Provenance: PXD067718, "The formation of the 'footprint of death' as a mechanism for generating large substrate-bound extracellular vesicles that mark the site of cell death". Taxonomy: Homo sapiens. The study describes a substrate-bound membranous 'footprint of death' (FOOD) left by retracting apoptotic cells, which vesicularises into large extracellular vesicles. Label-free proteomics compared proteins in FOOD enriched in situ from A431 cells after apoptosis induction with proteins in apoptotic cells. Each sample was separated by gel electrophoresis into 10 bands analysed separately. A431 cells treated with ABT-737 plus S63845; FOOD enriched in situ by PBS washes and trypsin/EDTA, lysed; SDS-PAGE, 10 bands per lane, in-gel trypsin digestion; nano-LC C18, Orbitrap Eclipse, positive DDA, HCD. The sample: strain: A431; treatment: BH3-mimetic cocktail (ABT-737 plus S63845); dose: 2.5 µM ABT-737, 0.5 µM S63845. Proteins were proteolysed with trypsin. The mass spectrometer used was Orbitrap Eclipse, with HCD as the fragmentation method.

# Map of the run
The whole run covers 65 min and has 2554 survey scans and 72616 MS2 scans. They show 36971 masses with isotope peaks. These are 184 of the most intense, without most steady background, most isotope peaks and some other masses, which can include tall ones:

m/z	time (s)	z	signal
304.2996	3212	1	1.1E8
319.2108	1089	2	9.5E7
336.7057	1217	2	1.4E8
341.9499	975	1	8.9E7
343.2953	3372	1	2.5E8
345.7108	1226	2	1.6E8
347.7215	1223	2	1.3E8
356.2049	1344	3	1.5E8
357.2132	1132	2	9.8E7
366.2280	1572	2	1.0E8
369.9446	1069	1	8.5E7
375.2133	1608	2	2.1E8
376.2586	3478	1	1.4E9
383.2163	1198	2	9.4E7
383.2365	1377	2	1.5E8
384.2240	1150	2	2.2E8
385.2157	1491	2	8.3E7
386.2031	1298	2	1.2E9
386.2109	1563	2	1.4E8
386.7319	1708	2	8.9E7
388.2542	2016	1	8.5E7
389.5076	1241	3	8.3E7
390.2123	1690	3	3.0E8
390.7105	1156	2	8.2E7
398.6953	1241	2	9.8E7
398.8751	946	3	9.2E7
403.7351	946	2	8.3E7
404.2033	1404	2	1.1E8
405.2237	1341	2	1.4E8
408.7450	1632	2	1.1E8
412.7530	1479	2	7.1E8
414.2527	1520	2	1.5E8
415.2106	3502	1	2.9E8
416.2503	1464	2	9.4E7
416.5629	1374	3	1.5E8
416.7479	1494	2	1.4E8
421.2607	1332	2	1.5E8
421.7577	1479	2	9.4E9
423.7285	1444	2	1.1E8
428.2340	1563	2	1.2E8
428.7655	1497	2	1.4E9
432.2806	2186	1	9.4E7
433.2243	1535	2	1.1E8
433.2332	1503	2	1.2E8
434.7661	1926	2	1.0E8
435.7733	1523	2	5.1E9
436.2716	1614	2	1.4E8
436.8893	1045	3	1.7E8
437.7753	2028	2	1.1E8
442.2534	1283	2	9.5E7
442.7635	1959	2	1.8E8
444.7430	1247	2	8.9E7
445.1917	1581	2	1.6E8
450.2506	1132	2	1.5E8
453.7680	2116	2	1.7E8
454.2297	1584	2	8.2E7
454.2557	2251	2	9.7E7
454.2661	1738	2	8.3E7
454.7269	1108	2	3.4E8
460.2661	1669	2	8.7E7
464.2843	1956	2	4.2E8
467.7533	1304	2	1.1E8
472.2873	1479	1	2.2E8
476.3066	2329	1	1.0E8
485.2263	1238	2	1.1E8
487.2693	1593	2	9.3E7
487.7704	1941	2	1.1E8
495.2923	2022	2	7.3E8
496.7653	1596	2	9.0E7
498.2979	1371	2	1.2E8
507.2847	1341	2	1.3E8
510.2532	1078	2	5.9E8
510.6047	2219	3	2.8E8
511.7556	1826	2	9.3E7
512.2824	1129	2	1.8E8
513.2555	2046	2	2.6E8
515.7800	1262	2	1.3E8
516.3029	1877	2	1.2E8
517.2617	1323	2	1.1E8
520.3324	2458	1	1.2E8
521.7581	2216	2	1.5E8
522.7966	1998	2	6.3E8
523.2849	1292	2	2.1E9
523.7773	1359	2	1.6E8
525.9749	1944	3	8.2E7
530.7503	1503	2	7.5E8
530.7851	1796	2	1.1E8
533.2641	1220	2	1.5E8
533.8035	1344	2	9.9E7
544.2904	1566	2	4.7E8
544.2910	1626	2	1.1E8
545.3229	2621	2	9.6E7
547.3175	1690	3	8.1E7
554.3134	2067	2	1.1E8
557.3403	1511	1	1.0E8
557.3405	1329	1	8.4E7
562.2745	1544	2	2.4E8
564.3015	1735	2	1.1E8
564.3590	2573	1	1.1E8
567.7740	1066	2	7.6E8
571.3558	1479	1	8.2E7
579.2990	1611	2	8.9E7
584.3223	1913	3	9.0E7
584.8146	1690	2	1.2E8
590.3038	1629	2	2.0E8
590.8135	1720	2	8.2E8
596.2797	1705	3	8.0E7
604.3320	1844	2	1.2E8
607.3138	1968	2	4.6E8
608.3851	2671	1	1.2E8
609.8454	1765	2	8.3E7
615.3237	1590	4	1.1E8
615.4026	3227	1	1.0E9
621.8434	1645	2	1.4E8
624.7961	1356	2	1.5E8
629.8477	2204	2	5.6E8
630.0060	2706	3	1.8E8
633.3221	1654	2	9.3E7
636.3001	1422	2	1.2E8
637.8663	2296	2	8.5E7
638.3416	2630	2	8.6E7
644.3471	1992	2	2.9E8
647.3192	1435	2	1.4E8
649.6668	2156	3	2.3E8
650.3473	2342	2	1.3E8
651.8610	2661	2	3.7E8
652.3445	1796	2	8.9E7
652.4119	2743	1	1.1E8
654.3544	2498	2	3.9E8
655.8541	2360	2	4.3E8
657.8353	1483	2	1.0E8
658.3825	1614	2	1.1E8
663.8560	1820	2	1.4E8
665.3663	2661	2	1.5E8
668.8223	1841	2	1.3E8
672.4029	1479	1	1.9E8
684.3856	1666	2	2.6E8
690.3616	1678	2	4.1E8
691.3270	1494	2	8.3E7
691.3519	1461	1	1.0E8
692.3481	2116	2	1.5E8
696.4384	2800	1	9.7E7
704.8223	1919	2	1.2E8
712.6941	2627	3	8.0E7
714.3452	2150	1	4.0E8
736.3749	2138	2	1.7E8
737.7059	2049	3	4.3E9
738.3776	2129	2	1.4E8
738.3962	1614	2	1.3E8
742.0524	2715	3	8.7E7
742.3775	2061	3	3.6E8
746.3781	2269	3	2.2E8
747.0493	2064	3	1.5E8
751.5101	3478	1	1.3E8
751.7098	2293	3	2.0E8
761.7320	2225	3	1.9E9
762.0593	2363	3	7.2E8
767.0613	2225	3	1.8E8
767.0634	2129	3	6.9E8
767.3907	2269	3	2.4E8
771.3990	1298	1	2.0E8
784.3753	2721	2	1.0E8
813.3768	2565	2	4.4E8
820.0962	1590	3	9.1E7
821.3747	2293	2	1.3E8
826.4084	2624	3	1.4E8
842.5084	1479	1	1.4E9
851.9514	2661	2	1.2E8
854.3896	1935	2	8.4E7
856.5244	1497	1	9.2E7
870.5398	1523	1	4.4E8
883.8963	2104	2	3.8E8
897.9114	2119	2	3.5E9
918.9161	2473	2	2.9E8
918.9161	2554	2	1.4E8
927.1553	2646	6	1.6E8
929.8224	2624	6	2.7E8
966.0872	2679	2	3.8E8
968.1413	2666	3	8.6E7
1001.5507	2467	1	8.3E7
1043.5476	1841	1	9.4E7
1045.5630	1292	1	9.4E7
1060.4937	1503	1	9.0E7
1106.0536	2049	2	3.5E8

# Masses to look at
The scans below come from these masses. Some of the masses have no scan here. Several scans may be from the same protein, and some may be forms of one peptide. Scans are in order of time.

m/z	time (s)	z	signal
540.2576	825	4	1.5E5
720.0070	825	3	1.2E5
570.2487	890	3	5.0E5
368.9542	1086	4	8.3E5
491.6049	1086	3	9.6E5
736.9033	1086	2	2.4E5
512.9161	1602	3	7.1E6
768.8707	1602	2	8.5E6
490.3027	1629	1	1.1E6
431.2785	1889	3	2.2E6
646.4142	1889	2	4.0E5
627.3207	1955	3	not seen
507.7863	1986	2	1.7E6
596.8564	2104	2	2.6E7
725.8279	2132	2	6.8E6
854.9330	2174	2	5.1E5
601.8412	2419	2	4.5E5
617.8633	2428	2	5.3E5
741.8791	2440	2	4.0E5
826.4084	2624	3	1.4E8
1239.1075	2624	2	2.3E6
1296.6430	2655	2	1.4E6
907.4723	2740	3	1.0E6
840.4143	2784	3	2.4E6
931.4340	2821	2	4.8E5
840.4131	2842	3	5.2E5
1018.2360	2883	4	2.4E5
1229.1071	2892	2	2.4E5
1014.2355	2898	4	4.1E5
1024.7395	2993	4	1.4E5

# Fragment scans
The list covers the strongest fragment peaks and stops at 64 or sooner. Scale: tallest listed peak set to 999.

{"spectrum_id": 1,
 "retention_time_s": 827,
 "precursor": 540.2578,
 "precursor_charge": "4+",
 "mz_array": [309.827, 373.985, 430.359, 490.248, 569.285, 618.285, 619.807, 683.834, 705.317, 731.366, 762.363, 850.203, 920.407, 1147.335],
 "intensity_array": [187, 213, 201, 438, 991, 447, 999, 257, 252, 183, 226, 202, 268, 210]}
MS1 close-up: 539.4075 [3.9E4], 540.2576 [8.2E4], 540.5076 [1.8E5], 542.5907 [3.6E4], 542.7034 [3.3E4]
Peak assignments:
* 490.248 = y9 2+
* 569.285 = y11 2+ +GT
* 619.807 = y12 2+ +T
* 683.834 = y13 2+ +Q
* 618.285 = b6
* 705.317 = b7 +S
* 920.407 = b9 +SQ
* 762.363 = y15-NH3 2+
Leading candidate: SRTGSESSQTGTSTTSSRNAR (prob. 90%)

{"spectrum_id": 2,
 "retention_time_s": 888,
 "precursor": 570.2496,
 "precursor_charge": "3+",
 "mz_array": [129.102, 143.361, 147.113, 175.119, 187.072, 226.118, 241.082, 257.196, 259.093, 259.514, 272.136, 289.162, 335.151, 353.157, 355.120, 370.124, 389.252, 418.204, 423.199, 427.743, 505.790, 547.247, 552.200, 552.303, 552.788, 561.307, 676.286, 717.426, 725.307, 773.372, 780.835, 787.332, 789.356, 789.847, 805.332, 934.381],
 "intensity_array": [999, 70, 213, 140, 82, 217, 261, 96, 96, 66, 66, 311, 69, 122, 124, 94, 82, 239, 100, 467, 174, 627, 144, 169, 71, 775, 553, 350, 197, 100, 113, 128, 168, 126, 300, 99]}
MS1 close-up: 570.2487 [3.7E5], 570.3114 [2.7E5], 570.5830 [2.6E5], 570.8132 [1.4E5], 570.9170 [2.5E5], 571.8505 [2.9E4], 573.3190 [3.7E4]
Peak assignments:
* 175.119 = y1 +R
* 289.162 = y2 +N
* 418.204 = y3 +E
* 547.247 = y4 +E
* 676.286 = y5 +E
* 805.332 = y6 +E
* 934.381 = y7 +E
* 725.307 = y11 2+
* 789.356 = y12 2+ +K
* 272.136 = y2-NH3
* 787.332 = y6-H2O
* 780.835 = y12-NH3 2+
Leading candidate: MKKEEEEEEEENR (prob. 99%)

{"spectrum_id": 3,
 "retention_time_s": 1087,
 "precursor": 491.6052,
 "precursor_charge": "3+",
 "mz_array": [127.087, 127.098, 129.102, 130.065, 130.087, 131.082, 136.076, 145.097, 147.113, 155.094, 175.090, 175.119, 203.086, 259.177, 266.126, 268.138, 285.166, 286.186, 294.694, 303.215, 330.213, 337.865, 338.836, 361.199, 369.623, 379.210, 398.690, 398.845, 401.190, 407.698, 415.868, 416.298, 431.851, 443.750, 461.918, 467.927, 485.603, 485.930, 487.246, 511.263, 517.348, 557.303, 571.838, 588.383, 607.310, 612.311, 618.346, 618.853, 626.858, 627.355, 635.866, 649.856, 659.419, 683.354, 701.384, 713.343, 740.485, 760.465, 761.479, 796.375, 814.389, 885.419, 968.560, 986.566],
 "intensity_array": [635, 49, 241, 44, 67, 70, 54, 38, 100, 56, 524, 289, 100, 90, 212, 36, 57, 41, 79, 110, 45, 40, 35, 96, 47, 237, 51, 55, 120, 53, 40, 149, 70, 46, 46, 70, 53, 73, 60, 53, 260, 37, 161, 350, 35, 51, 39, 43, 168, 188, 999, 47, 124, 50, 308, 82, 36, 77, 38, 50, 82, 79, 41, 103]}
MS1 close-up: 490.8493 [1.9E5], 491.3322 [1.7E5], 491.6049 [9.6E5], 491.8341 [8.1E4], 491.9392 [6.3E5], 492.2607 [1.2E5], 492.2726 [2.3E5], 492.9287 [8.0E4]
Peak assignments:
* 175.119 = y1 +R
* 303.215 = y2 +K
* 416.298 = y3 +L
* 517.348 = y4 +T
* 259.177 = y4 2+
* 588.383 = y5 +A
* 294.694 = y5 2+
* 659.419 = y6 +A
* 330.213 = y6 2+
* 760.465 = y7 +T
* 986.566 = y9 +PE
* 571.838 = y10 2+ +R
* 635.866 = y11 2+ +Q
* 701.384 = y12 2+ +M
* 467.927 = y12 3+
* 203.086 = b2 +AM
* 487.246 = b4 +QR
* 713.343 = b6 +PE
* 814.389 = b7 +T
* 407.698 = b7 2+
* 885.419 = b8 +A
* 649.856 = b12 2+
* 286.186 = y2-NH3
* 968.560 = y9-H2O
* 626.858 = y11-H2O 2+
* 627.355 = y11-NH3 2+
* 796.375 = b7-H2O
* 398.690 = b7-H2O 2+
* 175.090 = a2
* 485.603 = precursor-H2O 3+
* 485.930 = precursor-NH3 3+
* 285.166 = int(QR)
* 511.263 = int(QRPE)
Leading candidate: AMQRPETAATLKR (prob. 99%)

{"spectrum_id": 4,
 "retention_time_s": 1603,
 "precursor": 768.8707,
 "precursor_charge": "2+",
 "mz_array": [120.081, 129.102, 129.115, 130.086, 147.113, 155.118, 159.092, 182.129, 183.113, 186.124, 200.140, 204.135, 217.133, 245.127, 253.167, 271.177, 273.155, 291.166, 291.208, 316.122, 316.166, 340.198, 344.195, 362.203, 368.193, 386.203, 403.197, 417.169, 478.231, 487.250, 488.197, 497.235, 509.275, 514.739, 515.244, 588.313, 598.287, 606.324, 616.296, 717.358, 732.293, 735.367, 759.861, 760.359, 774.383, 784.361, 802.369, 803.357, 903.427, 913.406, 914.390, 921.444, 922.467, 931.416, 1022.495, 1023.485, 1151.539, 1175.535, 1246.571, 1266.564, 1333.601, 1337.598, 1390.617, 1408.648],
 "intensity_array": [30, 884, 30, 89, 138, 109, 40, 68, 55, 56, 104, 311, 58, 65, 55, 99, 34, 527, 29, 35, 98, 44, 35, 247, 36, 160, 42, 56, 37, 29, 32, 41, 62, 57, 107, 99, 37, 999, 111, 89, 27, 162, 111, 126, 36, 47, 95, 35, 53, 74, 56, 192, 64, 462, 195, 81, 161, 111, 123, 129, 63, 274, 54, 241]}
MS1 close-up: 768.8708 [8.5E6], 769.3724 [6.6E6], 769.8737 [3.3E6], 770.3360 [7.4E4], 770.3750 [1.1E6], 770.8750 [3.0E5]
Peak assignments:
* 147.113 = y1 +K
* 204.135 = y2 +G
* 291.166 = y3 +S
* 362.203 = y4 +A
* 509.275 = y5 +F
* 606.324 = y6 +P
* 735.367 = y7 +E
* 921.444 = y8 +W
* 1022.495 = y9 +T
* 1151.539 = y10 +E
* 1266.564 = y11 +D
* 1337.598 = y12 +A
* 1408.648 = y13 +A
* 200.140 = b2 +KA
* 271.177 = b3 +A
* 386.203 = b4 +D
* 515.244 = b5 +E
* 616.296 = b6 +T
* 802.369 = b7 +W
* 931.416 = b8 +E
* 514.739 = b9 2+ +P
* 1175.535 = b10 +F
* 1246.571 = b11 +A
* 1333.601 = b12 +S
* 1390.617 = b13 +G
* 129.102 = y1-H2O
* 130.086 = y1-NH3
* 186.124 = y2-H2O
* 273.155 = y3-H2O
* 344.195 = y4-H2O
* 588.313 = y6-H2O
* 717.358 = y7-H2O
* 903.427 = y8-H2O
* 182.129 = b2-H2O
* 183.113 = b2-NH3
* 253.167 = b3-H2O
* 497.235 = b5-H2O
* 598.287 = b6-H2O
* 784.361 = b7-H2O
* 913.406 = b8-H2O
* 914.390 = b8-NH3
* 487.250 = a5
* 774.383 = a7
* 759.861 = precursor-H2O 2+
* 760.359 = precursor-NH3 2+
* 217.133 = int(PF-CO)
* 245.127 = int(PF)
* 316.166 = int(PFA)
* 403.197 = int(PFAS)
* 120.081 = imm F
* 159.092 = imm W
Leading candidate: KAADETWEPFASGK (prob. 99%)

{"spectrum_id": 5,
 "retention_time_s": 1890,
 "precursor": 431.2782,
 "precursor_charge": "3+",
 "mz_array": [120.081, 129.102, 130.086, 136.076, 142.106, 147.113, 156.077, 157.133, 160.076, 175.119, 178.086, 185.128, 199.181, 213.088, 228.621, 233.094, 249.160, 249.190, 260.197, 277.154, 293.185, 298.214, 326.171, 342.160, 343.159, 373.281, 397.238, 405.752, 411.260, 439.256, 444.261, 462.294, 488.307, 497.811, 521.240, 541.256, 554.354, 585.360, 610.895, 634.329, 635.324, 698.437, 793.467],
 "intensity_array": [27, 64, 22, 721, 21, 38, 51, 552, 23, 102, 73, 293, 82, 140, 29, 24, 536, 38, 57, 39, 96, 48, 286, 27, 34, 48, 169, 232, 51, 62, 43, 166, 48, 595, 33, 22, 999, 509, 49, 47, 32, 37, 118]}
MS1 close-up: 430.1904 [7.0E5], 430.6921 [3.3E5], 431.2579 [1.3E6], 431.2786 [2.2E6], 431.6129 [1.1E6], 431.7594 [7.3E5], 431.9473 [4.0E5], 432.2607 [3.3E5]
Peak assignments:
* 175.119 = y1 +R
* 444.261 = y4 +PAT
* 405.752 = y7 2+ +PIR
* 462.294 = y8 2+ +L
* 497.811 = y9 2+ +A
* 554.354 = y10 2+ +L
* 610.895 = y11 2+ +L
* 185.128 = b2 +AL
* 298.214 = b3 +L
* 793.467 = y7-NH3
* 397.238 = y7-NH3 2+
* 157.133 = a2
Leading candidate: ALLALPIRPATR (prob. 99%)

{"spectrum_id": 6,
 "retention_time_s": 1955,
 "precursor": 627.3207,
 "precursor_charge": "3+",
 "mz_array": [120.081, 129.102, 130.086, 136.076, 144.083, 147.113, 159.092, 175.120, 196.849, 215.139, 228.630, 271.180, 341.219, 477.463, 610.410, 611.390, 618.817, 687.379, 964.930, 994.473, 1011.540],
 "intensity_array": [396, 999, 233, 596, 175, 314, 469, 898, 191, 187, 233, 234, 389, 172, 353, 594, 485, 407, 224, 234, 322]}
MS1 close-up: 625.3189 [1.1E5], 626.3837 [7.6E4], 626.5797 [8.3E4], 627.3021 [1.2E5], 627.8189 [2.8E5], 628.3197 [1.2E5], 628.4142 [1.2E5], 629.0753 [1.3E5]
Peak assignments: no ion series assigned
Leading candidate: unassigned

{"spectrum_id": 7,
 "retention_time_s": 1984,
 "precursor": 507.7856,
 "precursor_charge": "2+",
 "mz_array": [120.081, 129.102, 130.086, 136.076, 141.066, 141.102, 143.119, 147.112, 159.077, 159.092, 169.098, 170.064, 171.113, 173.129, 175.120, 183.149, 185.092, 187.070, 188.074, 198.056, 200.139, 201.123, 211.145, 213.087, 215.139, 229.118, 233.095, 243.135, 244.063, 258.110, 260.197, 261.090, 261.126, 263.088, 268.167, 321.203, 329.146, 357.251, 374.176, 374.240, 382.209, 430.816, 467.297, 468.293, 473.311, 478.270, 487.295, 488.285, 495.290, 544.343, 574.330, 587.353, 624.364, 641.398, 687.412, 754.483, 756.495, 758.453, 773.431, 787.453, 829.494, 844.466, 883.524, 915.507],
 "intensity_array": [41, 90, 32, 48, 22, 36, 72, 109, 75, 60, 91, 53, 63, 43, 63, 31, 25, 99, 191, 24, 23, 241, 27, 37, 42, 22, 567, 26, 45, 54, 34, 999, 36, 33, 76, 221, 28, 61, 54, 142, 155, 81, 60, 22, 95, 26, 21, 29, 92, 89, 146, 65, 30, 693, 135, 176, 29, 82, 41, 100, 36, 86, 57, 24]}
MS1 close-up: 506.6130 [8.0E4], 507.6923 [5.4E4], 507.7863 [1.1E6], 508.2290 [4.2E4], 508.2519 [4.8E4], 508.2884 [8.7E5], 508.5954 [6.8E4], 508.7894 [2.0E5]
Peak assignments:
* 147.112 = y1 +K
* 260.197 = y2 +L
* 374.240 = y3 +N
* 473.311 = y4 +V
* 544.343 = y5 +A
* 641.398 = y6 +P
* 321.203 = y6 2+
* 754.483 = y7 +L
* 883.524 = y8 +E
* 261.090 = b2 +ME
* 374.176 = b3 +L
* 129.102 = y1-H2O
* 130.086 = y1-NH3
* 233.095 = a2
* 141.102 = int(PA-CO)
* 143.119 = int(AV-CO)
* 169.098 = int(PA)
* 171.113 = int(AV)
* 183.149 = int(LP-CO)
* 211.145 = int(LP)
* 215.139 = int(EL-CO)
* 243.135 = int(EL)
* 268.167 = int(PAV)
* 382.209 = int(PAVN)
* 495.290 = int(PAVNL)
Leading candidate: MELPAVNLK (prob. 99%)

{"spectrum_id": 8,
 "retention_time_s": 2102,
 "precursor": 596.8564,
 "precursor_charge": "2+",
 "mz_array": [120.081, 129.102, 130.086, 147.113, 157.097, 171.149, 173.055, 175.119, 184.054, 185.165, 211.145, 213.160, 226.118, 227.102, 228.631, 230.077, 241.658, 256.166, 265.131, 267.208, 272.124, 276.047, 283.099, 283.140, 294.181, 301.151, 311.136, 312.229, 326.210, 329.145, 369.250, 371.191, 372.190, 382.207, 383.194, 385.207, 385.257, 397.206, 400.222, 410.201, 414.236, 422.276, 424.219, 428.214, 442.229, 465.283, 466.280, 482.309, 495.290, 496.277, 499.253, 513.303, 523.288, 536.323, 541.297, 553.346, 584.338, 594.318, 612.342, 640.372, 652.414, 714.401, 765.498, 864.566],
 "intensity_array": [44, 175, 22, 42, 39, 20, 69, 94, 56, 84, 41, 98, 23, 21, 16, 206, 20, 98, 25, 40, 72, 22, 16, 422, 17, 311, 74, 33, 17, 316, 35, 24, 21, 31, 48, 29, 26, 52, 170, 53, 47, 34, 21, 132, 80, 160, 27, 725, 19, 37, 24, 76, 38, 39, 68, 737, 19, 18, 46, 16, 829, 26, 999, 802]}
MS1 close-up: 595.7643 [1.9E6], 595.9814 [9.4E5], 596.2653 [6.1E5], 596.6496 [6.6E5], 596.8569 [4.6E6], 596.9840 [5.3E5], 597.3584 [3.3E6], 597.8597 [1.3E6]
Peak assignments:
* 175.119 = y1 +R
* 385.257 = y3 +PL
* 482.309 = y4 +P
* 553.346 = y5 +A
* 652.414 = y6 +V
* 765.498 = y7 +L
* 864.566 = y8 +V
* 173.055 = b2 +GD
* 230.077 = b3 +G
* 329.145 = b4 +V
* 428.214 = b5 +V
* 541.297 = b6 +L
* 640.372 = b7 +V
* 465.283 = y4-NH3
* 536.323 = y5-NH3
* 311.136 = b4-H2O
* 410.201 = b5-H2O
* 523.288 = b6-H2O
* 301.151 = a4
* 513.303 = a6
* 129.102 = int(GV-CO)
* 157.097 = int(GV)
* 185.165 = int(VL-CO)
* 211.145 = int(PL)
* 213.160 = int(VL)
* 256.166 = int(GVV)
* 272.124 = int(DGV)
* 312.229 = int(VVL)
* 369.250 = int(GVVL)
* 371.191 = int(DGVV)
Leading candidate: GDGVVLVAPPLR (prob. 99%)

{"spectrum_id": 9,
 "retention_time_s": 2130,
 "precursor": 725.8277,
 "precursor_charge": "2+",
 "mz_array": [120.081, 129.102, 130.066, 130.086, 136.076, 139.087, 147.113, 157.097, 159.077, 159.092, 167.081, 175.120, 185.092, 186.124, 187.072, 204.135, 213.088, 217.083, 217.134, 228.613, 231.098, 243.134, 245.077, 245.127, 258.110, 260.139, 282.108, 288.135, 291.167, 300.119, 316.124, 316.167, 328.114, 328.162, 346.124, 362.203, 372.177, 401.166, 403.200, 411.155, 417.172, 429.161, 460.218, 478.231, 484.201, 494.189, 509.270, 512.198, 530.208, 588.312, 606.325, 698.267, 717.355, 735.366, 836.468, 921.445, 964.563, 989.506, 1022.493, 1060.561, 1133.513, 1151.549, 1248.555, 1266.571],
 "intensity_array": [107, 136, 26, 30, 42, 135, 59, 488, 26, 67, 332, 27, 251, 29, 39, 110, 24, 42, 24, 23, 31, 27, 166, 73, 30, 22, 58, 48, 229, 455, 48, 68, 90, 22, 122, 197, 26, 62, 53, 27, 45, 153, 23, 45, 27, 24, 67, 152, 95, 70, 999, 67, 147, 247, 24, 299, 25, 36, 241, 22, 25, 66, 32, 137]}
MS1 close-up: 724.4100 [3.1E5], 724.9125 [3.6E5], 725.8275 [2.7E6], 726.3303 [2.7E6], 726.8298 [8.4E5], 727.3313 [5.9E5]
Relative to scan 4, this peptide measures about 86.09 Da lighter. Shared peaks include scan 4's y3, y4, y5, y6, y7, y8, y9 and y11. Moved by the same mass: that scan's b3 to 185.092 (b2 here), b4 to 300.119 (b3 here), b5 to 429.161 (b4 here), b6 to 530.208 (b5 here).
Peak assignments:
* 147.113 = y1 +K
* 204.135 = y2 +G
* 291.167 = y3 +S
* 362.203 = y4 +A
* 509.270 = y5 +F
* 606.325 = y6 +P
* 735.366 = y7 +E
* 921.445 = y8 +W
* 1022.493 = y9 +T
* 1266.571 = y11 +DE
* 185.092 = b2 +(+42.01)-AA
* 300.119 = b3 +D
* 429.161 = b4 +E
* 530.208 = b5 +T
* 129.102 = y1-H2O
* 130.086 = y1-NH3
* 186.124 = y2-H2O
* 588.312 = y6-H2O
* 717.355 = y7-H2O
* 1248.555 = y11-H2O
* 167.081 = b2-H2O
* 282.108 = b3-H2O
* 512.198 = b5-H2O
* 157.097 = a2
* 401.166 = a4
* 159.077 = int(AS)
* 187.072 = int(AD)
* 213.088 = int(ET-H2O)
* 217.083 = int(DE-CO)
* 217.134 = int(PF-CO)
* 231.098 = int(ET)
* 245.077 = int(DE)
* 245.127 = int(PF)
* 260.139 = int(TW-CO)
* 288.135 = int(TW)
* 316.167 = int(PFA)
* 328.114 = int(DET-H2O)
* 346.124 = int(DET)
* 403.200 = int(PFAS)
* 460.218 = int(PFASG)
* 120.081 = imm F
* 159.092 = imm W
Leading candidate: (+42.01)-AADETWEPFASGK (prob. 85%)

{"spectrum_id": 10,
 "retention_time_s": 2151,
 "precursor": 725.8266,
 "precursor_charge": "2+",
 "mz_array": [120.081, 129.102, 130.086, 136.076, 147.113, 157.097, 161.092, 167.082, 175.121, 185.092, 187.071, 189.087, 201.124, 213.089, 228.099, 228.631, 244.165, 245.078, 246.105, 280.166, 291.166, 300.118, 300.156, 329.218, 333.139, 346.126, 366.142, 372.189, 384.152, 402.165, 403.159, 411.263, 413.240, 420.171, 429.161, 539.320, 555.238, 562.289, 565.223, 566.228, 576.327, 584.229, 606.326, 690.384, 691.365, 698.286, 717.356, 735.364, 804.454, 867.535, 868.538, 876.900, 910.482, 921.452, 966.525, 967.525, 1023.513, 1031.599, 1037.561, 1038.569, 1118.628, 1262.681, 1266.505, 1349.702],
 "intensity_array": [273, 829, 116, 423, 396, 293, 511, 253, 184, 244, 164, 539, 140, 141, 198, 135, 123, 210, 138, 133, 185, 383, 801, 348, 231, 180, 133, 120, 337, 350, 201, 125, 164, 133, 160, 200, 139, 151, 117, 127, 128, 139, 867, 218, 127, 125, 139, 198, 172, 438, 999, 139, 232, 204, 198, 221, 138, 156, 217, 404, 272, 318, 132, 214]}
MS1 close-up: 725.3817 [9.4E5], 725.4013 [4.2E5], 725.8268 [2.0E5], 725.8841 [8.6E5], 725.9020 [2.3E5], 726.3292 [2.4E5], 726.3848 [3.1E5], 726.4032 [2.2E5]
The same precursor as scan 9 and at about the same time. The peaks in common include that scan's b2, b3, b4, y1, y3, y6, y7 and y8.
Peak assignments:
* 147.113 = y1 +K
* 291.166 = y3 +SG
* 606.326 = y6 +PFA
* 735.364 = y7 +E
* 921.452 = y8 +W
* 185.092 = b2 +(+42.01)-AA
* 300.118 = b3 +D
* 429.161 = b4 +E
* 129.102 = y1-H2O
* 130.086 = y1-NH3
* 717.356 = y7-H2O
* 167.082 = b2-H2O
* 698.286 = b6-H2O
* 157.097 = a2
* 346.126 = int(DET)
* 120.081 = imm F
Leading candidate: (+42.01)-AADETWEPFASGK (prob. 90%)

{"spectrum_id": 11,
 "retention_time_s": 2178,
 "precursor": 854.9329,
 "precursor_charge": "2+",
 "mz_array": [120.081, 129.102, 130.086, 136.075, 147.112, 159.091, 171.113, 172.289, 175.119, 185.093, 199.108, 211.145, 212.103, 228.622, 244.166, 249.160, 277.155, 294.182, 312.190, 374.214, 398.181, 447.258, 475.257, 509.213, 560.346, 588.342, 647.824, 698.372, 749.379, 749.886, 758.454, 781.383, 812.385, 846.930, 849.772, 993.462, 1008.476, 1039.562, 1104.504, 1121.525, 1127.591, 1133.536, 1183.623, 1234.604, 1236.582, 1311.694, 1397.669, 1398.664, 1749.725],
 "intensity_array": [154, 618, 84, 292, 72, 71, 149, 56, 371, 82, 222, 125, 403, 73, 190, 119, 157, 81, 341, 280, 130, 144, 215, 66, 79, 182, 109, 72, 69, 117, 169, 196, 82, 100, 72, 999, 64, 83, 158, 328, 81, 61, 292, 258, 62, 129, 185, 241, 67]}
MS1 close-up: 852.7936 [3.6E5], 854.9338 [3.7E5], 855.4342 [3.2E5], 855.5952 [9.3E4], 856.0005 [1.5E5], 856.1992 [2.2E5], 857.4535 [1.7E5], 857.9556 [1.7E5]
Peak assignments:
* 175.119 = y1 +R
* 781.383 = y7
* 993.462 = y9 +PD
* 1121.525 = y10 +Q
* 1234.604 = y11 +L
* 1397.669 = y12 +Y
* 199.108 = b2 +TP
* 312.190 = b3 +L
* 475.257 = b4 +Y
* 588.342 = b5 +L
* 1104.504 = y10-NH3
* 294.182 = b3-H2O
* 171.113 = a2
* 447.258 = a4
* 560.346 = a5
* 211.145 = int(PL)
* 249.160 = int(LY-CO)
* 277.155 = int(LY)
* 136.075 = imm Y
* 1398.664 = y12 isotope
Leading candidate: TPLYLQPDAYGSLDR (prob. 99%)

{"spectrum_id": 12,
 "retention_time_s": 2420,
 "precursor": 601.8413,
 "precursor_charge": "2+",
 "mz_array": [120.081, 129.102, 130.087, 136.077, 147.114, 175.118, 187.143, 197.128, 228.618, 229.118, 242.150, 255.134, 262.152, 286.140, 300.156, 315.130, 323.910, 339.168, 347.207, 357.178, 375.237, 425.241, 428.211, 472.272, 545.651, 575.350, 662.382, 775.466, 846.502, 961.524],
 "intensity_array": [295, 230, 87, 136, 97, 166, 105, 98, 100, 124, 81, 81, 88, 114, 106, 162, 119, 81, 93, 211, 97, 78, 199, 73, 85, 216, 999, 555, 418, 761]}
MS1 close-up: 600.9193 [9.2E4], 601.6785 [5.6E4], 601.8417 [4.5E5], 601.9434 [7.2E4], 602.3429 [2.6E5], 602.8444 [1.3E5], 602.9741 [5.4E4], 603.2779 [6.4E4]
Peak assignments:
* 175.118 = y1 +R
* 262.152 = y2 +S
* 375.237 = y3 +I
* 575.350 = y5 +SI
* 662.382 = y6 +S
* 775.466 = y7 +L
* 846.502 = y8 +A
* 961.524 = y9 +D
* 242.150 = b3 +AGL
* 357.178 = b4 +D
* 428.211 = b5 +A
* 339.168 = b4-H2O
* 229.118 = int(LD)
* 286.140 = int(GLD)
* 300.156 = int(LDA)
Leading candidate: AGLDALSSIISR (prob. 99%)

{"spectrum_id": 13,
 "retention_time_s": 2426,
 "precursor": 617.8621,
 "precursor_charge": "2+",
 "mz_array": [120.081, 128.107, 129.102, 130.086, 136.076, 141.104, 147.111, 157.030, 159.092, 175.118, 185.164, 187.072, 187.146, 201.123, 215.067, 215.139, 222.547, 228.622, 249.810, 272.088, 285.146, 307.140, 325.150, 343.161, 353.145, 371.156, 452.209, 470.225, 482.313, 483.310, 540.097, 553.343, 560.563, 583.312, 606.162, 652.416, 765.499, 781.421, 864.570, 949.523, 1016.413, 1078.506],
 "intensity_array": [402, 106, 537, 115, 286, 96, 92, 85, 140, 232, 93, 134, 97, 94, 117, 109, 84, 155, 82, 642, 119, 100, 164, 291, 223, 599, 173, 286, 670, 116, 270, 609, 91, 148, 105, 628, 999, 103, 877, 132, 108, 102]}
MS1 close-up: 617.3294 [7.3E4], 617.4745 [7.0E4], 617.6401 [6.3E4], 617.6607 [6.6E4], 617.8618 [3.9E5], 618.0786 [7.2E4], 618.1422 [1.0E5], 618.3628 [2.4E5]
Relative to scan 8, the neutral mass is about 42.01 Da heavier. Shared peaks include scan 8's y1, y4, y5, y6, y7 and y8. Shifted by that mass: scan 8's b2 to 215.067, b3 to 272.088, b4 to 371.156, b5 to 470.225, b6 to 583.312.
Peak assignments:
* 175.118 = y1 +R
* 482.313 = y4 +PPL
* 553.343 = y5 +A
* 652.416 = y6 +V
* 765.499 = y7 +L
* 864.570 = y8 +V
* 215.067 = b2 +(+42.01)-GD
* 272.088 = b3 +G
* 371.156 = b4 +V
* 470.225 = b5 +V
* 583.312 = b6 +L
* 353.145 = b4-H2O
* 452.209 = b5-H2O
* 187.072 = a2
* 343.161 = a4
Leading candidate: (+42.01)-GDGVVLVAPPLR (prob. 80%)

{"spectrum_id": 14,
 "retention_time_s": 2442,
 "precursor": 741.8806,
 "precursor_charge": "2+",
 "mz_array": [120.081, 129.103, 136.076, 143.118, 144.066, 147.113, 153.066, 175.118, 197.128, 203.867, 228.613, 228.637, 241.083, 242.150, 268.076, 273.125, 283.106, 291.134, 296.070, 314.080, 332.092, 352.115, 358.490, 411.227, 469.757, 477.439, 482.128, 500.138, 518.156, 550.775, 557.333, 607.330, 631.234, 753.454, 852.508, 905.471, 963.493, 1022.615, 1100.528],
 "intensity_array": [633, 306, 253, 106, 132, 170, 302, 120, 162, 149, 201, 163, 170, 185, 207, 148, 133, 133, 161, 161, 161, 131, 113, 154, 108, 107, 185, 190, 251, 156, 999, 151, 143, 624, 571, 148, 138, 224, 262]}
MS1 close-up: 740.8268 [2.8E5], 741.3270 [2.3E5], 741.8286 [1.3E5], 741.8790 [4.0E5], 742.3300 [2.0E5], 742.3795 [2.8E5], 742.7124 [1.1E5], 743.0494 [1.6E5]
Peak assignments:
* 147.113 = y1 +K
* 557.333 = y5
* 753.454 = y7 +PV
* 852.508 = y8 +V
* 1022.615 = y10 +GI
* 332.092 = b2 +(+42.01)-EC(+57.02)
* 518.156 = b4 +EG
* 631.234 = b5 +I
* 129.103 = y1-H2O
* 314.080 = b2-H2O
* 500.138 = b4-H2O
* 144.066 = a1
* 197.128 = int(VP)
Leading candidate: (+42.01)-EC(+57.02)EGIVPVPLAEK (prob. 85%)

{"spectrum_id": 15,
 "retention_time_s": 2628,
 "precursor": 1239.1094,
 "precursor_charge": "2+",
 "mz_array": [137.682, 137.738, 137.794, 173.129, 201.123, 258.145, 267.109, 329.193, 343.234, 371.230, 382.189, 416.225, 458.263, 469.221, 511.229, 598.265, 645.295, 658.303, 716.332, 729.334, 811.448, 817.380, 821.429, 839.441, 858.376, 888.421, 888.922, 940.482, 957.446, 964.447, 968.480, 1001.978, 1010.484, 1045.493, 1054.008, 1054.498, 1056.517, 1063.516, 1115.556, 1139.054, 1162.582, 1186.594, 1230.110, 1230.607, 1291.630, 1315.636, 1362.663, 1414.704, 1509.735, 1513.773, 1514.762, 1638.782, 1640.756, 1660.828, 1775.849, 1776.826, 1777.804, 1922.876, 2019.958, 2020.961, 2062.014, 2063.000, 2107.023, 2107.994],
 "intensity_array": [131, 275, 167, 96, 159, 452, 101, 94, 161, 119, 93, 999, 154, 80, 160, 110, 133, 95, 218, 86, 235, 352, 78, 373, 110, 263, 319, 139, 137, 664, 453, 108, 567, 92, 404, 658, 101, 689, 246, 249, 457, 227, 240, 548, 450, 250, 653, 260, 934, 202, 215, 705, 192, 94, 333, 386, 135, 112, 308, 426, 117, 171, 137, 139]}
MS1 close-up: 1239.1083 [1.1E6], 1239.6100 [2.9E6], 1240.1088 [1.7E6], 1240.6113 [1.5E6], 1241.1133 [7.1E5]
Peak assignments:
* 329.193 = y3 +GPR
* 416.225 = y4 +S
* 645.295 = y6 +ND
* 716.332 = y7 +A
* 817.380 = y8 +T
* 964.447 = y9 +F
* 1063.516 = y10 +V
* 1162.582 = y11 +V
* 1291.630 = y12 +E
* 1362.663 = y13 +A
* 1509.735 = y14 +F
* 1638.782 = y15 +E
* 1775.849 = y16 +H
* 888.421 = y16 2+
* 2019.958 = y18 +PF
* 1010.484 = y18 2+
* 1054.008 = y19 2+ +S
* 1139.054 = y21 2+ +GI
* 201.123 = b2 +SL
* 258.145 = b3 +G
* 371.230 = b4 +I
* 458.263 = b5 +S
* 839.441 = b8 +PFH
* 968.480 = b9 +E
* 1115.556 = b10 +F
* 1186.594 = b11 +A
* 1315.636 = b12 +E
* 1414.704 = b13 +V
* 1513.773 = b14 +V
* 1660.828 = b15 +F
* 2062.014 = b19
* 1045.493 = y10-H2O
* 1001.978 = y18-NH3 2+
* 821.429 = b8-H2O
* 173.129 = a2
* 343.234 = a4
* 811.448 = a8
* 1230.110 = precursor-H2O 2+
* 1230.607 = precursor-NH3 2+
* 267.109 = int(HE)
* 382.189 = int(PFH)
* 469.221 = int(SPFH)
* 511.229 = int(PFHE)
* 658.303 = int(PFHEF)
* 729.334 = int(PFHEFA)
* 888.922 = y16 2+ isotope
* 2020.961 = y18 isotope
Leading candidate: SLGISPFHEFAEVVFTANDSGPR (prob. 99%)

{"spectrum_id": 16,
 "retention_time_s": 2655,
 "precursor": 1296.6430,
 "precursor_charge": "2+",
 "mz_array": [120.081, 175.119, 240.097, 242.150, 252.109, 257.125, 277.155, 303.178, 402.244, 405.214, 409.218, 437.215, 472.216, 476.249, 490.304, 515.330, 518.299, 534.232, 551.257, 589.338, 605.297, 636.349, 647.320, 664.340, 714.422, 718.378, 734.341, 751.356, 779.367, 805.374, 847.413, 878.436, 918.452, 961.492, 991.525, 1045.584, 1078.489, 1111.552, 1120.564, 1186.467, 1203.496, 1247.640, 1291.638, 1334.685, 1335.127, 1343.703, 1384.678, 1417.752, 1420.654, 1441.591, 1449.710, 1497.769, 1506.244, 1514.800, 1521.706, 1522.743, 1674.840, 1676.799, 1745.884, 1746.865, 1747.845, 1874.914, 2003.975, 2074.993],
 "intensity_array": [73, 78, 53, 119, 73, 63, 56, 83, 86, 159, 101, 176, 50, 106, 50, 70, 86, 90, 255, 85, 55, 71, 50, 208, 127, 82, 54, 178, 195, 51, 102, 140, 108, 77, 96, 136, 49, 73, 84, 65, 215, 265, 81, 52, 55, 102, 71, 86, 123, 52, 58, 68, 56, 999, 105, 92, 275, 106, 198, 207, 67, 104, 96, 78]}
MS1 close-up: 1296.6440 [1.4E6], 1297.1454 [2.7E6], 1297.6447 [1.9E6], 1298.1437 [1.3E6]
Peak assignments:
* 175.119 = y1 +R
* 303.178 = y2 +Q
* 402.244 = y3 +V
* 515.330 = y4 +L
* 714.422 = y6 +AQ
* 1045.584 = y9 +TMV
* 1247.640 = y11 +SD
* 1417.752 = y13 +GI
* 1514.800 = y14 +P
* 1674.840 = y15 +C(+57.02)
* 1745.884 = y16 +A
* 1874.914 = y17 +E
* 2003.975 = y18 +E
* 2074.993 = y19 +A
* 242.150 = b3 +GAI
* 405.214 = b4 +Y
* 518.299 = b5 +L
* 589.338 = b6 +A
* 718.378 = b7 +E
* 847.413 = b8 +E
* 918.452 = b9 +A
* 1078.489 = b10 +C(+57.02)
* 1343.703 = y12-NH3
* 1497.769 = y14-NH3
* 490.304 = a5
* 277.155 = int(IY)
Leading candidate: GAIYLAEEAC(+57.02)PGISDTMVAQLVQR (prob. 99%)

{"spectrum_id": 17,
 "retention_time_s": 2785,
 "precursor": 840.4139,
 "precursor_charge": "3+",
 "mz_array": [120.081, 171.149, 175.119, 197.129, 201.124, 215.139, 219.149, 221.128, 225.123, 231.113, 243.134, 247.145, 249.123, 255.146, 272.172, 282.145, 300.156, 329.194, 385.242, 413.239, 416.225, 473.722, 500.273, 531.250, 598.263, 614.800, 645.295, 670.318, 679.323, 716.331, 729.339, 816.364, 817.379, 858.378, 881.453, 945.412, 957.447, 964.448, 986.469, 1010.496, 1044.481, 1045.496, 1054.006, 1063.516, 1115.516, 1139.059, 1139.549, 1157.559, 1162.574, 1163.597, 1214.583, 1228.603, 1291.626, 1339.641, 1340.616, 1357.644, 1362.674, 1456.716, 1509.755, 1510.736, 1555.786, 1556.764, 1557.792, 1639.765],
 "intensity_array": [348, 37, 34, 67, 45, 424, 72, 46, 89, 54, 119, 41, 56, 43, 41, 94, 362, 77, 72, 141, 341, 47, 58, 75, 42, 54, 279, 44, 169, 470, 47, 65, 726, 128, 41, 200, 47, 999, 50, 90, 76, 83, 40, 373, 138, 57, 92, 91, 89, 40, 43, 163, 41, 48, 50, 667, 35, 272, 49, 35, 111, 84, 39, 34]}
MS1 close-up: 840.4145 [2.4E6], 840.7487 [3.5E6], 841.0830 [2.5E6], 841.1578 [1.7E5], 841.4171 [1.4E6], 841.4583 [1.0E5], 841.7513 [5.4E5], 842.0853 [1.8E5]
Against scan 15, the neutral mass is about 42.02 Da heavier. The peaks in common include that scan's y8, y9, y10, y11, y12, y13, y19 2+ and y21 2+. Moved by the same mass: scan 15's b2 to 243.134, b3 to 300.156, b4 to 413.239, b5 to 500.273, b8 to 881.453.
Peak assignments:
* 175.119 = y1 +R
* 272.172 = y2 +P
* 329.194 = y3 +G
* 416.225 = y4 +S
* 531.250 = y5 +D
* 645.295 = y6 +N
* 716.331 = y7 +A
* 817.379 = y8 +T
* 964.448 = y9 +F
* 1063.516 = y10 +V
* 1162.574 = y11 +V
* 1291.626 = y12 +E
* 1362.674 = y13 +A
* 1054.006 = y19 2+
* 1139.059 = y21 2+ +GI
* 243.134 = b2 +(+42.01)-SL
* 300.156 = b3 +G
* 413.239 = b4 +I
* 500.273 = b5 +S
* 881.453 = b8 +PFH
* 1010.496 = b9 +E
* 1157.559 = b10 +F
* 1228.603 = b11 +A
* 614.800 = b11 2+
* 1357.644 = b12 +E
* 679.323 = b12 2+
* 1456.716 = b13 +V
* 1555.786 = b14 +V
* 255.146 = y2-NH3
* 473.722 = y9-H2O 2+
* 1045.496 = y10-H2O
* 225.123 = b2-H2O
* 282.145 = b3-H2O
* 1139.549 = b10-H2O
* 1339.641 = b12-H2O
* 670.318 = b12-H2O 2+
* 986.469 = b18-NH3 2+
* 1115.516 = b21-H2O 2+
* 215.139 = a2
* 385.242 = a4
* 201.124 = int(IS)
* 219.149 = int(VF-CO)
* 221.128 = int(FT-CO)
* 231.113 = int(FT-H2O)
* 247.145 = int(VF)
* 249.123 = int(FT)
* 729.339 = int(PFHEFA)
* 120.081 = imm F
Leading candidate: (+42.01)-SLGISPFHEFAEVVFTANDSGPR (prob. 85%)

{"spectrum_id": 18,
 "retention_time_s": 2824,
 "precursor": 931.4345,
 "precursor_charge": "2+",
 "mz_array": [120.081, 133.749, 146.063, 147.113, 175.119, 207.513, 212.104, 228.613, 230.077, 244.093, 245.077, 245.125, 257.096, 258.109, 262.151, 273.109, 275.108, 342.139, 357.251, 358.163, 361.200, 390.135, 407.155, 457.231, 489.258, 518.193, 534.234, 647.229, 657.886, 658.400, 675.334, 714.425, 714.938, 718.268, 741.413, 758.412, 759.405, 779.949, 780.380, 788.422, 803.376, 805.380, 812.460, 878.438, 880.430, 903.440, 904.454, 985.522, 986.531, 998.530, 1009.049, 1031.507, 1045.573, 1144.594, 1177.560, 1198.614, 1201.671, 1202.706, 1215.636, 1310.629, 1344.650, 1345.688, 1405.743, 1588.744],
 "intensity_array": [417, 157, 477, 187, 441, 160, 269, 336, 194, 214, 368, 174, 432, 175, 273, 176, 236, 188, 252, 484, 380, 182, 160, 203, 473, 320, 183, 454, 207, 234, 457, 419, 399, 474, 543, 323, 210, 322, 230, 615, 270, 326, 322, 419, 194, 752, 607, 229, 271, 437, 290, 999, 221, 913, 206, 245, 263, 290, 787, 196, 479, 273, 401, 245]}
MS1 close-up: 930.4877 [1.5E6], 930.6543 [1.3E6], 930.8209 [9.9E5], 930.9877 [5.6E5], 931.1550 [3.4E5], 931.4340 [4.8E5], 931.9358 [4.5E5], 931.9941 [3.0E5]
Peak assignments:
* 175.119 = y1 +R
* 361.200 = y2 +W
* 489.258 = y3 +Q
* 675.334 = y4 +W
* 788.422 = y5 +L
* 903.440 = y6 +D
* 1031.507 = y7 +Q
* 1144.594 = y8 +I
* 1215.636 = y9 +A
* 1344.650 = y10 +E
* 275.108 = b2 +(+26.02)-M(+15.99)T
* 390.135 = b3 +D
* 518.193 = b4 +Q
* 647.229 = b5 +E
* 718.268 = b6 +A
* 1198.614 = y9-NH3
* 257.096 = b2-H2O
* 146.063 = a1
* 244.093 = int(DQ)
* 258.109 = int(QE)
Leading candidate: (+26.02)-M(+15.99)TDQEAIQDLWQWR (prob. 85%)

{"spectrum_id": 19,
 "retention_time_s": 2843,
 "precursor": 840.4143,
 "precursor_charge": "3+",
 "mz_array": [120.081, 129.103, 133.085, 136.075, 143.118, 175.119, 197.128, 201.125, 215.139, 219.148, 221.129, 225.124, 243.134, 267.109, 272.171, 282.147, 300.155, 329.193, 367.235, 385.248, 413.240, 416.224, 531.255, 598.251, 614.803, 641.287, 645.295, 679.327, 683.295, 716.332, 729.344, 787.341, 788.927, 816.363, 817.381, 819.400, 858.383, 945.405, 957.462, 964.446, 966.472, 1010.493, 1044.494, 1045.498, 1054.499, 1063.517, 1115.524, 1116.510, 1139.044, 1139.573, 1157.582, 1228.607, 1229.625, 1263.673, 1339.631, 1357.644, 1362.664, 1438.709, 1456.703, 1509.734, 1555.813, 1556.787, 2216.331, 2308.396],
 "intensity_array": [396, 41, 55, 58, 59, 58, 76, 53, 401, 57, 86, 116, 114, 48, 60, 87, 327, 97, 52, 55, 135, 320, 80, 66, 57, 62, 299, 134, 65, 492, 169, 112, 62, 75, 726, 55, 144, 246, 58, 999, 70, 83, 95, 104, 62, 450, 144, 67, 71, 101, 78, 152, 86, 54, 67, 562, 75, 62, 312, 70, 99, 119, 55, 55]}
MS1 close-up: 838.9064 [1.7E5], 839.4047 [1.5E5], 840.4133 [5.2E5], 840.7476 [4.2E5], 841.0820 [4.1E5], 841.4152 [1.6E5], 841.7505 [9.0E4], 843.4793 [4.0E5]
The same precursor as scan 17. Shared peaks include that scan's y5, y6, y7, y8, y9, y10, y13 and y21 2+.
Peak assignments:
* 175.119 = y1 +R
* 272.171 = y2 +P
* 329.193 = y3 +G
* 416.224 = y4 +S
* 531.255 = y5 +D
* 645.295 = y6 +N
* 716.332 = y7 +A
* 817.381 = y8 +T
* 964.446 = y9 +F
* 1063.517 = y10 +V
* 1362.664 = y13 +AEV
* 1509.734 = y14 +F
* 1139.044 = y21 2+
* 243.134 = b2 +(+42.01)-SL
* 300.155 = b3 +G
* 413.240 = b4 +I
* 1010.493 = b9
* 1228.607 = b11 +FA
* 614.803 = b11 2+
* 1357.644 = b12 +E
* 679.327 = b12 2+
* 1456.703 = b13 +V
* 1045.498 = y10-H2O
* 225.124 = b2-H2O
* 282.147 = b3-H2O
* 1339.631 = b12-H2O
* 1438.709 = b13-H2O
* 1115.524 = b21-H2O 2+
* 215.139 = a2
* 201.125 = int(IS)
* 267.109 = int(HE)
* 120.081 = imm F
Leading candidate: (+42.01)-SLGISPFHEFAEVVFTANDSGPR (prob. 80%)

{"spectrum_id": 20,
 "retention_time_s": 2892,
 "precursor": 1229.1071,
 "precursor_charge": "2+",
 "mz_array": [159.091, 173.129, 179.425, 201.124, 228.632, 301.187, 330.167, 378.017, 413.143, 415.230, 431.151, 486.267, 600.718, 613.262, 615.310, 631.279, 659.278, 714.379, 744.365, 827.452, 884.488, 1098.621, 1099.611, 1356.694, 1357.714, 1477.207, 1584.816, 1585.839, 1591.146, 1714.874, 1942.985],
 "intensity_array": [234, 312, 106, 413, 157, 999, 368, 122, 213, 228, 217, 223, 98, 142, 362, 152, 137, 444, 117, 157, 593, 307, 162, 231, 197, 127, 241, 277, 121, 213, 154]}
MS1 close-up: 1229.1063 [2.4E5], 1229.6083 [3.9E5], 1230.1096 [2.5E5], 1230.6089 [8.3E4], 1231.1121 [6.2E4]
Peak assignments:
* 301.187 = y3 +PGK
* 415.230 = y4 +N
* 486.267 = y5 +A
* 615.310 = y6 +E
* 714.379 = y7 +V
* 827.452 = y8 +I
* 884.488 = y9 +G
* 1098.621 = y11 +TI
* 1356.694 = y13 +EE
* 1584.816 = y15 +DL
* 201.124 = b2 +SI
* 330.167 = b3 +E
* 631.279 = b5 +WD
* 744.365 = b6 +L
* 613.262 = b5-H2O
* 173.129 = a2
* 159.091 = imm W
Leading candidate: SIEWDLEDLEETIGIVEANPGK (prob. 99%)

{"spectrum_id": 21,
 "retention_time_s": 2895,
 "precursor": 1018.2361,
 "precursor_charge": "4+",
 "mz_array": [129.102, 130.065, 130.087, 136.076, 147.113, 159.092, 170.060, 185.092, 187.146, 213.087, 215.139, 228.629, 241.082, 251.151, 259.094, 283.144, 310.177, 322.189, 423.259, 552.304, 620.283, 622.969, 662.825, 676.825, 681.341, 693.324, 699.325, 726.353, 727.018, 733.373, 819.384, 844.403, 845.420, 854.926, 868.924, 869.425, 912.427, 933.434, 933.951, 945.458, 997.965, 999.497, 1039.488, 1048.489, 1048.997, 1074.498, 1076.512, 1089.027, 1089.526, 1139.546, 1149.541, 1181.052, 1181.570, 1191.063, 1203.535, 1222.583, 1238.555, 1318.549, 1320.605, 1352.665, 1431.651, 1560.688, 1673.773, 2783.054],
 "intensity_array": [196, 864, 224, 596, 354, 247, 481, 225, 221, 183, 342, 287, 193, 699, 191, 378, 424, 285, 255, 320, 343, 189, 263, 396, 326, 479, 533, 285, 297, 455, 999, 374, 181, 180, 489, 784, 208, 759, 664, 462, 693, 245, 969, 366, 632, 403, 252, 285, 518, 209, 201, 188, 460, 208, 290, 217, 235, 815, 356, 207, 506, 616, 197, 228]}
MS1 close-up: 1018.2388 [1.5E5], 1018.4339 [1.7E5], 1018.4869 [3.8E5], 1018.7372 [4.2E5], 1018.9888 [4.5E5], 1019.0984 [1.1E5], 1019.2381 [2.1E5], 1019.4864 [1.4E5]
Peak assignments:
* 147.113 = y1 +K
* 310.177 = y2 +Y
* 423.259 = y3 +I
* 552.304 = y4 +E
* 681.341 = y5 +E
* 844.403 = y6 +Y
* 945.458 = y7 +T
* 1074.498 = y8 +E
* 1203.535 = y9 +E
* 1318.549 = y10 +D
* 1431.651 = y11 +I
* 1560.688 = y12 +E
* 1673.773 = y13 +I
* 251.151 = b2 +LH
* 322.189 = b3 +A
* 620.283 = b10 2+
* 1352.665 = b11 +I
* 676.825 = b11 2+
* 733.373 = b12 2+ +L
* 819.384 = b14 2+ +GD
* 868.924 = b15 2+ +V
* 933.434 = b16 2+ +E
* 997.965 = b17 2+ +E
* 1048.489 = b18 2+ +T
* 699.325 = b18 3+
* 999.497 = b26 3+
* 129.102 = y1-H2O
* 130.087 = y1-NH3
* 1039.488 = b18-H2O 2+
* 1089.027 = b19-H2O 2+
* 1089.526 = b19-NH3 2+
* 1139.546 = b20-H2O 2+
* 187.146 = int(TI-CO)
* 215.139 = int(TI)
* 241.082 = int(EE-H2O)
* 259.094 = int(EE)
* 136.076 = imm Y
* 869.425 = b15 2+ isotope
* 1048.997 = b18 2+ isotope
Leading candidate: LHAYDQHLNM(+15.99)ILGDVEETVTTIEIDEETYEEIYK (prob. 99%)

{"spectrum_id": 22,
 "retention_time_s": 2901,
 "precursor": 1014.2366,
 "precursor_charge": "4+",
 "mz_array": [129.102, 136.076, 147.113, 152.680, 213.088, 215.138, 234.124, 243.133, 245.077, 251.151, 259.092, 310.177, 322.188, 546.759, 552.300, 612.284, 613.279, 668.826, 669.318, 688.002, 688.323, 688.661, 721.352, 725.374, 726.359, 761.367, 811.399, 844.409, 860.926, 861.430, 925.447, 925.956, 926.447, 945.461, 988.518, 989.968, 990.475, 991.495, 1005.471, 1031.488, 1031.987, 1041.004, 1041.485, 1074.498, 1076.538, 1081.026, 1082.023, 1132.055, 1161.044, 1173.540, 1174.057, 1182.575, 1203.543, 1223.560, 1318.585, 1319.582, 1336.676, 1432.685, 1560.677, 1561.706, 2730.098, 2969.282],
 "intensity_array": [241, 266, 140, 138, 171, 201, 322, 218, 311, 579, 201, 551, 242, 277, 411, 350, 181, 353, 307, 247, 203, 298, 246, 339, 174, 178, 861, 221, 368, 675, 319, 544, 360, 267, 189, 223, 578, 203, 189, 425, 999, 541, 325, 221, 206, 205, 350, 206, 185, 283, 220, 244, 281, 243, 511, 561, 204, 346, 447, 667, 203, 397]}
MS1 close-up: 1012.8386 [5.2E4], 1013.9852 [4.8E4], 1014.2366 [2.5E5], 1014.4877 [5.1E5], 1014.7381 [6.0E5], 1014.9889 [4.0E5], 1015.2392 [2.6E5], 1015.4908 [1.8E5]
Compared with scan 21, this peptide measures about 16.00 Da lighter. Shared peaks include that scan's y1, y2, y4, y6, y7, y8, y9 and y12. Shifted by that mass, divided by the ion's charge: scan 21's b10 2+ to 612.284, b11 2+ to 668.826, b12 2+ to 725.374, b14 2+ to 811.399, b15 2+ to 860.926.
Peak assignments:
* 147.113 = y1 +K
* 310.177 = y2 +Y
* 552.300 = y4 +EI
* 844.409 = y6 +YE
* 945.461 = y7 +T
* 1074.498 = y8 +E
* 1203.543 = y9 +E
* 1318.585 = y10 +D
* 1560.677 = y12 +EI
* 251.151 = b2 +LH
* 322.188 = b3 +A
* 243.133 = b4 2+ +Y
* 546.759 = b9 2+
* 1223.560 = b10 +M
* 612.284 = b10 2+
* 668.826 = b11 2+ +I
* 725.374 = b12 2+ +L
* 811.399 = b14 2+ +GD
* 860.926 = b15 2+ +V
* 925.447 = b16 2+ +E
* 989.968 = b17 2+ +E
* 129.102 = y1-H2O
* 234.124 = b4-H2O 2+
* 1432.685 = b12-NH3
* 1031.488 = b18-H2O 2+
* 1031.987 = b18-NH3 2+
* 1081.026 = b19-H2O 2+
* 1182.575 = b21-NH3 2+
* 215.138 = int(TI)
* 245.077 = int(DE)
* 259.092 = int(EE)
* 136.076 = imm Y
* 861.430 = b15 2+ isotope
* 925.956 = b16 2+ isotope
* 1319.582 = y10 isotope
Leading candidate: LHAYDQHLNMILGDVEETVTTIEIDEETYEEIYK (prob. 99%)

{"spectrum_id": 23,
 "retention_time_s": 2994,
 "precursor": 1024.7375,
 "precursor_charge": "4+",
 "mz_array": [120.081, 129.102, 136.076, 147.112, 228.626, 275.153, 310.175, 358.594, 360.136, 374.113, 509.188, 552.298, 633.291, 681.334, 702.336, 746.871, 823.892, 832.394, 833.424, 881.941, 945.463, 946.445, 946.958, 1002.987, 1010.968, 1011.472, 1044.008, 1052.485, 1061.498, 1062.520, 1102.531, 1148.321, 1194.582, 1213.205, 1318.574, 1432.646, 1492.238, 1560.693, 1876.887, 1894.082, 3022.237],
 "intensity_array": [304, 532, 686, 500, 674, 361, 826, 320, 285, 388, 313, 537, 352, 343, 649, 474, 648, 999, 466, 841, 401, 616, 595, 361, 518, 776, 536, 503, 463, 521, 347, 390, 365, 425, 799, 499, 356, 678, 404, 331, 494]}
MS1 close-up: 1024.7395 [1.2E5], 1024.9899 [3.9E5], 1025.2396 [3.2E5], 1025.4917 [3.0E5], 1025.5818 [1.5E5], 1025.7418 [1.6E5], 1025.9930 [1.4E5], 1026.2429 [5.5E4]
Peak assignments: no ion series assigned
Leading candidate: no peptide assigned

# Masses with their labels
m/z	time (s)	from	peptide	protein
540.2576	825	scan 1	SRTGSESSQTGTSTTSSRNAR	EIF4B
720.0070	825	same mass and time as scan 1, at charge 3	SRTGSESSQTGTSTTSSRNAR	EIF4B
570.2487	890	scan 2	MKKEEEEEEEENR	FAM177A1
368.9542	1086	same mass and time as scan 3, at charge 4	AMQRPETAATLKR	MRPS6
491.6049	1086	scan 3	AMQRPETAATLKR	MRPS6
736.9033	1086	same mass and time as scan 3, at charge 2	AMQRPETAATLKR	MRPS6
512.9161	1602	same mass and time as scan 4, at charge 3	KAADETWEPFASGK	TTR of Bos taurus, a contaminant
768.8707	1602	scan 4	KAADETWEPFASGK	TTR of Bos taurus, a contaminant
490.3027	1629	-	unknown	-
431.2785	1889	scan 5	ALLALPIRPATR	RTL8C
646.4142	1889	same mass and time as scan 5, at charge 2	ALLALPIRPATR	RTL8C
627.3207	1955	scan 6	unknown	-
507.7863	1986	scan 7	MELPAVNLK	AGTRAP
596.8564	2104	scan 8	GDGVVLVAPPLR	LSM3
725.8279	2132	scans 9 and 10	(+42.01)-AADETWEPFASGK	TTR of Bos taurus, a contaminant
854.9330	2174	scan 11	TPLYLQPDAYGSLDR	PPP1R13L
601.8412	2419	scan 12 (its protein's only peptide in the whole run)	AGLDALSSIISR	STX8 (rests on one peptide)
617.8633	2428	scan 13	(+42.01)-GDGVVLVAPPLR (uncertain)	LSM3, if the peptide is right
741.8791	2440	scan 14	(+42.01)-EC(+57.02)EGIVPVPLAEK	MRPS6
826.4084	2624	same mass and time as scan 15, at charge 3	SLGISPFHEFAEVVFTANDSGPR	TTR of Bos taurus, a contaminant
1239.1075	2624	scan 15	SLGISPFHEFAEVVFTANDSGPR	TTR of Bos taurus, a contaminant
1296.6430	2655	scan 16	GAIYLAEEAC(+57.02)PGISDTMVAQLVQR	STK24
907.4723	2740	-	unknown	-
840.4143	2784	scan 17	(+42.01)-SLGISPFHEFAEVVFTANDSGPR	TTR of Bos taurus, a contaminant
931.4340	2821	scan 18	(+26.02)-M(+15.99)TDQEAIQDLWQWR	NPM1
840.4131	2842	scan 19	(+42.01)-SLGISPFHEFAEVVFTANDSGPR (uncertain)	TTR of Bos taurus, a contaminant, if the peptide is right
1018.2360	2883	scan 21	LHAYDQHLNM(+15.99)ILGDVEETVTTIEIDEETYEEIYK	LSM3
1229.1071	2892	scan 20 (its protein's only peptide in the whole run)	SIEWDLEDLEETIGIVEANPGK	STX10 (rests on one peptide)
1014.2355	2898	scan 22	LHAYDQHLNMILGDVEETVTTIEIDEETYEEIYK	LSM3
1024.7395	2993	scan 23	unknown	-

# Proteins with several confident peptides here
- Scans 3 and 14: 2 peptides of Small ribosomal subunit protein bS6m (MRPS6, P82932). These scans cover residues 12-24 and 104-116 of its 125 residues.
- Scans 4, 9, 10, 15 and 17: 3 peptides of Transthyretin (TTR, O46375, Bos taurus), a common contaminant. These scans cover residues 55-68 and 101-123 of its 147 residues. Scan 19 may belong here too.
- Scans 8, 21 and 22: 2 peptides of U6 snRNA-associated Sm-like protein LSm3 (LSM3, P62310). These scans cover residues 43-76 and 89-100 of its 102 residues. Scan 13 may belong here too.